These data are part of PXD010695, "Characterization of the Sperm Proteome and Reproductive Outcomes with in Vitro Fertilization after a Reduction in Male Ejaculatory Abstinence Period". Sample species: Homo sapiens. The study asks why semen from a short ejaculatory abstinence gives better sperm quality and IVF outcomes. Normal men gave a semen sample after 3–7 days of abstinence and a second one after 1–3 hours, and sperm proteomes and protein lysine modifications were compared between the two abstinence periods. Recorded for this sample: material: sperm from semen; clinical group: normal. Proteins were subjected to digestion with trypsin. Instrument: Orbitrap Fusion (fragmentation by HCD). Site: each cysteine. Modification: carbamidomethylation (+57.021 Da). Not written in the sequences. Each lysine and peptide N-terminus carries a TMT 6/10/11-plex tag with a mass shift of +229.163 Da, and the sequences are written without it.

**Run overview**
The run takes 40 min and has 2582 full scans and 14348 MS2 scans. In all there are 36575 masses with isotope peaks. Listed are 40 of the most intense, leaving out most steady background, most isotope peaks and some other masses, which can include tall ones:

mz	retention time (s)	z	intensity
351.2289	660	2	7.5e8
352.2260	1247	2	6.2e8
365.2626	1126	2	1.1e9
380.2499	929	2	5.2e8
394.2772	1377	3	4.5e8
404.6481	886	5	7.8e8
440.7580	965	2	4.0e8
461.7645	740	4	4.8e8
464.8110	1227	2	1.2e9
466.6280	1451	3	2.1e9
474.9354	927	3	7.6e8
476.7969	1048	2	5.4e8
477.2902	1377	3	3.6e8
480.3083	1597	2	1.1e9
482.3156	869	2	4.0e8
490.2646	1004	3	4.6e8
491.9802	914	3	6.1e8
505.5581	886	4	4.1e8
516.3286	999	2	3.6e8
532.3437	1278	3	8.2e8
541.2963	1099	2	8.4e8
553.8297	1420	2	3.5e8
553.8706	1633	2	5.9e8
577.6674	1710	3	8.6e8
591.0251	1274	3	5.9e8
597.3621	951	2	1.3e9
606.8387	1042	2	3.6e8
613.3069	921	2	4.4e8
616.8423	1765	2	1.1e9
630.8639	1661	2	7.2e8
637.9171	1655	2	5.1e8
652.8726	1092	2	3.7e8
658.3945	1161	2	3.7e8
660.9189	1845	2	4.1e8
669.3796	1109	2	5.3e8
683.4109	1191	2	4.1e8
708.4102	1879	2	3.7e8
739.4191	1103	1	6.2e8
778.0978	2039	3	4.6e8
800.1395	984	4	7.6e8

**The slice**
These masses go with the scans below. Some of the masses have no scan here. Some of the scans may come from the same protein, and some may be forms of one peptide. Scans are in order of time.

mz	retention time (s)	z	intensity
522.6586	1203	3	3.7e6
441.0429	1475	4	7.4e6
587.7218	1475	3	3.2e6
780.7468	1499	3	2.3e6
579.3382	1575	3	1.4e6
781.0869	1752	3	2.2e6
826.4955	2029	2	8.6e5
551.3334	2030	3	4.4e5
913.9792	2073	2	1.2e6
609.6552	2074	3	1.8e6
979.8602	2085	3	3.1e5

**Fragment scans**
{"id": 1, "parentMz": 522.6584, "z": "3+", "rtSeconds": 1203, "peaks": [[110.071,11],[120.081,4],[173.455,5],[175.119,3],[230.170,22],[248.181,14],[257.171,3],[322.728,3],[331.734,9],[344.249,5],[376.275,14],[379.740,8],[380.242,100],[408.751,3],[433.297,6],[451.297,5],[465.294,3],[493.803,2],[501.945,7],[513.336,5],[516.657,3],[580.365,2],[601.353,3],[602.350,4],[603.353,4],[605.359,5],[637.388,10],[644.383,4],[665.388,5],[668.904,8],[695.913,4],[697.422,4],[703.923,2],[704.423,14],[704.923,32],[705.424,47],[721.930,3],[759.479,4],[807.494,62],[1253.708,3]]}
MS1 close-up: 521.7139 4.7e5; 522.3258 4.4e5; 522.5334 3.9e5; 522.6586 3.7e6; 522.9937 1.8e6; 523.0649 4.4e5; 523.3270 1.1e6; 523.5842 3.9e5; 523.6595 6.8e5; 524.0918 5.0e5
Candidate peptides: {"GKN[Deamidated]GIGFGK": "firm"}
What each peak is: F immonium (120.08) | tag ion (230.17) | b2²⁺ (322.73) | y1 (376.28) | b3²⁺ (380.24) | b4²⁺ (408.75) | y2 (433.30) | b5²⁺ (465.29) | b6²⁺ (493.80) | p-H2O³⁺ (516.66) | y3 (580.37) | y4 (637.39) | b3 (759.48) | y6 (807.49)

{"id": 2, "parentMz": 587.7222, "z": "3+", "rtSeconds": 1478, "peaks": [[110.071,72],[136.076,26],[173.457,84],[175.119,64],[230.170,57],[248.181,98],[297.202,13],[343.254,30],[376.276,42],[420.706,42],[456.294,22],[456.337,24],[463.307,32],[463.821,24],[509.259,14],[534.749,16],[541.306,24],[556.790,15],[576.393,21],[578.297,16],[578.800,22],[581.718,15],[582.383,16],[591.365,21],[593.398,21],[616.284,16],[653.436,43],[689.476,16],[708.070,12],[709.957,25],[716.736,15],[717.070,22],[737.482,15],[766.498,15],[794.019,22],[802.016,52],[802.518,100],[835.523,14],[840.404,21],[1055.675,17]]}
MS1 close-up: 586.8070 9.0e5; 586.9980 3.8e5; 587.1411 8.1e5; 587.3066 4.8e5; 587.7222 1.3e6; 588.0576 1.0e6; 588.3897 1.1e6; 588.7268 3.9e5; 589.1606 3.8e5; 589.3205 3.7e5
Candidate peptides: {"LIHLEIKPAIR": "firm"}
What each peak is: H immonium (110.07) | y1 (175.12) | tag ion (230.17) | b3²⁺ (297.20) | b1 (343.25) | y4 (456.29) | b2 (456.34) | y6²⁺ (463.82) | p-H2O³⁺ (581.72) | b3 (593.40) | b7²⁺ (653.44) | y10²⁺ (709.96) | b9²⁺ (737.48) | b10²⁺ (794.02) | b5 (835.52) | y7 (1055.68)

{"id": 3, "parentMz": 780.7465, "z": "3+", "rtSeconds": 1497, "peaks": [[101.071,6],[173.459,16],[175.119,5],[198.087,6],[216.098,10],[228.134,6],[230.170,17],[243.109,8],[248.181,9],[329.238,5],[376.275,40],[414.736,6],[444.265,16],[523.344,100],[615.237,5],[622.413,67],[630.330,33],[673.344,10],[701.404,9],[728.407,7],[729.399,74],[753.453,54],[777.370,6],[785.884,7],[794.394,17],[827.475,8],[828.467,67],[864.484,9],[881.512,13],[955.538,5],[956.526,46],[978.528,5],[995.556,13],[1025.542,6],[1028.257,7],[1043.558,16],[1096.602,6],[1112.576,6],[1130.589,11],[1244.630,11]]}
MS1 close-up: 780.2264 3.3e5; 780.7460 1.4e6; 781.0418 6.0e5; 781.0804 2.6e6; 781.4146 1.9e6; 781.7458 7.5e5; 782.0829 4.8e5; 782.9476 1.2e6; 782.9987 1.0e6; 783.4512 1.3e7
Candidate peptides: no reliable match

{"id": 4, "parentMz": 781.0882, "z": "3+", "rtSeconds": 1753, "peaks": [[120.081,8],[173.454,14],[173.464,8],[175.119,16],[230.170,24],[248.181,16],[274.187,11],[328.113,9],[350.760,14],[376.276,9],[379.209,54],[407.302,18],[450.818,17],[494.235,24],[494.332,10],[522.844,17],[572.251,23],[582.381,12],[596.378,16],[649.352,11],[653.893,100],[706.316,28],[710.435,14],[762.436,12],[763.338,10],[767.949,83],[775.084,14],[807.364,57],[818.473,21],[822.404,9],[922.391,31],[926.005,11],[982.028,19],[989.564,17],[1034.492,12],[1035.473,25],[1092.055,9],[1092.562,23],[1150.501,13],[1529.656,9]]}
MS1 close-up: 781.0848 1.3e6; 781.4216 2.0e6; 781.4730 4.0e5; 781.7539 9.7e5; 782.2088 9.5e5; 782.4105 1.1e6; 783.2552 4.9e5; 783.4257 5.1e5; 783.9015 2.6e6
Candidate peptides: {"KLLSSGFDIDTPDDFGR": "firm"}
What each peak is: F immonium (120.08) | y1 (175.12) | tag ion (230.17) | internal PDD (328.11) | b2²⁺ (350.76) | y3 (379.21) | b3²⁺ (407.30) | b4²⁺ (450.82) | y4 (494.24) | b5²⁺ (494.33) | b6²⁺ (522.84) | b7²⁺ (596.38) | b8²⁺ (653.89) | y6 (706.32) | b9²⁺ (710.44) | b10²⁺ (767.95) | p-H2O³⁺ (775.08) | y7 (807.36) | b11²⁺ (818.47) | y8 (922.39) | b14²⁺ (982.03) | y9 (1035.47) | y10 (1150.50)

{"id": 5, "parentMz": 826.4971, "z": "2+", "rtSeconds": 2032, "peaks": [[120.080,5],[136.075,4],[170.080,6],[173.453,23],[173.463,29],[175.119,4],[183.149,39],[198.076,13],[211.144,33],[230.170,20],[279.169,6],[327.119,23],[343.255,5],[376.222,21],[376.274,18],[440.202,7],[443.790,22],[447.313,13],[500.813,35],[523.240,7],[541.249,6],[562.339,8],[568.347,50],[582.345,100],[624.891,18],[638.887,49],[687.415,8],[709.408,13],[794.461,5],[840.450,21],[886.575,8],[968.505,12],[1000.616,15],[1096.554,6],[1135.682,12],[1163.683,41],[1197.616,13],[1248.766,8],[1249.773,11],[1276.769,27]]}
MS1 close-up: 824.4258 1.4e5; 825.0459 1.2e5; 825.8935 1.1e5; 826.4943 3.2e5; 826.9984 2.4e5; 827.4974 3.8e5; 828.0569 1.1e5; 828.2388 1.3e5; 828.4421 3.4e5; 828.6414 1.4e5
Candidate peptides: {"AKIDNYIPIF": "good"}
What each peak is: F immonium (120.08) | Y immonium (136.08) | internal IP-CO (183.15) | internal IP (211.14) | tag ion (230.17) | y2 (279.17) | y3 (376.22) | b5²⁺ (500.81) | b6²⁺ (582.35) | b7²⁺ (638.89) | b8²⁺ (687.42) | b4 (886.58) | b5 (1000.62) | a6 (1135.68) | b6 (1163.68) | a7 (1248.77) | a7 13C (1249.77) | b7 (1276.77)

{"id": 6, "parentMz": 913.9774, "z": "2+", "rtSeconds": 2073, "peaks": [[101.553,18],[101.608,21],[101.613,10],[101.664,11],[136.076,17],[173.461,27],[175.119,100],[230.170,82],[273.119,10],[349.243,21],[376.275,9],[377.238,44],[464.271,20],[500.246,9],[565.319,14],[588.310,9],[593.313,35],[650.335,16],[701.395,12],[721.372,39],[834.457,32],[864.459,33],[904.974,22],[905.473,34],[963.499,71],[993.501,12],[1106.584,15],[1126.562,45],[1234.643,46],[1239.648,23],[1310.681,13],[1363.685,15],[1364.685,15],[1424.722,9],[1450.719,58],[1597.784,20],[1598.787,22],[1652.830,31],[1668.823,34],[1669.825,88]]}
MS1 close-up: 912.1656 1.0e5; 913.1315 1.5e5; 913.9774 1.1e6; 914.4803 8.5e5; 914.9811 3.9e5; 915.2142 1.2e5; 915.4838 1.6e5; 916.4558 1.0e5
Candidate peptides: {"FSEGALEYLANLDR": "firm"}
What each peak is: Y immonium (136.08) | y1 (175.12) | tag ion (230.17) | y2-NH3 (273.12) | a1 (349.24) | b1 (377.24) | b2 (464.27) | y4-NH3 (500.25) | a3 (565.32) | y5 (588.31) | b3 (593.31) | b4 (650.34) | y6 (701.40) | b5 (721.37) | b6 (834.46) | y7 (864.46) | p-H2O²⁺ (904.97) | p-NH3²⁺ (905.47) | b7 (963.50) | y8 (993.50) | y9 (1106.58) | b8 (1126.56) | y11 (1234.64) | b9 (1239.65) | b10 (1310.68) | y12 (1363.69) | y12 13C (1364.69) | b11 (1424.72) | y13 (1450.72) | b13 (1652.83)

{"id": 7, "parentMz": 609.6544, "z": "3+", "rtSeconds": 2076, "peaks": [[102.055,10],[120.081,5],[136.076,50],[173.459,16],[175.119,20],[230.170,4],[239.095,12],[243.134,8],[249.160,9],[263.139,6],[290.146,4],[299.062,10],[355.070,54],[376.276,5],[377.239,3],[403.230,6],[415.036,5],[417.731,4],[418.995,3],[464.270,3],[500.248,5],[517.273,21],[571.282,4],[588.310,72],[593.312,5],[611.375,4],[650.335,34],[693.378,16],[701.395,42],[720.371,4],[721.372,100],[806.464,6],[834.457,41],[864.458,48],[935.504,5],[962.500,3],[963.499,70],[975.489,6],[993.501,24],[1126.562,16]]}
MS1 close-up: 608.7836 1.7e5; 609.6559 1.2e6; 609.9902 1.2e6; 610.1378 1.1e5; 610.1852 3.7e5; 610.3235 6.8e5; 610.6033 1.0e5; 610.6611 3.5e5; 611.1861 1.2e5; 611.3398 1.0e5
Same neutral mass as scan 6, at another charge and at about the same time. Recurring here: that scan's b6, b7, b8, y1, y5, y6, y7 and y8.
Candidate peptides: {"FSEGALEYLANLDR": "firm"}
What each peak is: E immonium (102.06) | F immonium (120.08) | Y immonium (136.08) | y1 (175.12) | tag ion (230.17) | internal LE (243.13) | y2 (290.15) | b1 (377.24) | y3 (403.23) | b2 (464.27) | y4-NH3 (500.25) | y4 (517.27) | y5-NH3 (571.28) | y5 (588.31) | b3 (593.31) | b4 (650.34) | a5 (693.38) | y6 (701.40) | b5 (721.37) | a6 (806.46) | b6 (834.46) | y7 (864.46) | a7 (935.50) | b7 (963.50) | y8-H2O (975.49) | y8 (993.50) | b8 (1126.56)

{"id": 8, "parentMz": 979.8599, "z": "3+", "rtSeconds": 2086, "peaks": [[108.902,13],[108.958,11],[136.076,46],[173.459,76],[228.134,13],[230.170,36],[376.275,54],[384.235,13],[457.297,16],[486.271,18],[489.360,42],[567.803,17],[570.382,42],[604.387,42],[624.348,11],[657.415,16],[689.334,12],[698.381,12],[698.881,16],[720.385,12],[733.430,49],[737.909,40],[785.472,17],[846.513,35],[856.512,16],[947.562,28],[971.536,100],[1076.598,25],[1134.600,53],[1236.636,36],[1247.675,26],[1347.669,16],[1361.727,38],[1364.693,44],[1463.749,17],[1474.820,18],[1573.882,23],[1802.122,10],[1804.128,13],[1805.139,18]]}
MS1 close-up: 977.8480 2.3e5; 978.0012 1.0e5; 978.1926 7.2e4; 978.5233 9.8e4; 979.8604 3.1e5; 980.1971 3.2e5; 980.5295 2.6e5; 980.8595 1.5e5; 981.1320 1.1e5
Candidate peptides: {"AGVLSQADYLNLVQCETLEDLK": "firm"}
What each peak is: Y immonium (136.08) | internal LN (228.13) | tag ion (230.17) | y1 (376.28) | b3 (457.30) | y2 (489.36) | b4 (570.38) | y3 (604.39) | b5 (657.42) | y4 (733.43) | b6 (785.47) | y5 (846.51) | b7 (856.51) | y6 (947.56) | b8 (971.54) | y7 (1076.60) | b9 (1134.60) | y8 (1236.64) | b10 (1247.68) | y9-NH3 (1347.67) | b11 (1361.73) | y9 (1364.69) | y10 (1463.75) | b12 (1474.82) | b13 (1573.88)

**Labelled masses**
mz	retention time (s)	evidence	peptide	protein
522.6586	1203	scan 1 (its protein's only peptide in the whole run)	GKN[Deamidated]GIGFGK	PDILT (rests on one peptide)
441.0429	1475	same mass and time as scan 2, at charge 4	LIHLEIKPAIR	MAP2K2 (or a close relative)
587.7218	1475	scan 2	LIHLEIKPAIR	MAP2K2 (or a close relative)
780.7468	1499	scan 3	no label	-
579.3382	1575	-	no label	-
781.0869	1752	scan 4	KLLSSGFDIDTPDDFGR	ANKRD28
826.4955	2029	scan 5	AKIDNYIPIF	ATP6V0D1
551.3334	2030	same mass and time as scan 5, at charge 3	AKIDNYIPIF	ATP6V0D1
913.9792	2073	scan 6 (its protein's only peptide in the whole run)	FSEGALEYLANLDR	MROH1 (rests on one peptide)
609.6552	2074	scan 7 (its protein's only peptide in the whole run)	FSEGALEYLANLDR	MROH1 (rests on one peptide)
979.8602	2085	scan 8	AGVLSQADYLNLVQCETLEDLK	ATP6V0D1

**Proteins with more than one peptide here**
- Scans 5 and 8: 2 peptides of V-type proton ATPase subunit d 1 (ATP6V0D1, P61421). These scans cover residues 25-46 and 342-351 of its 351 residues.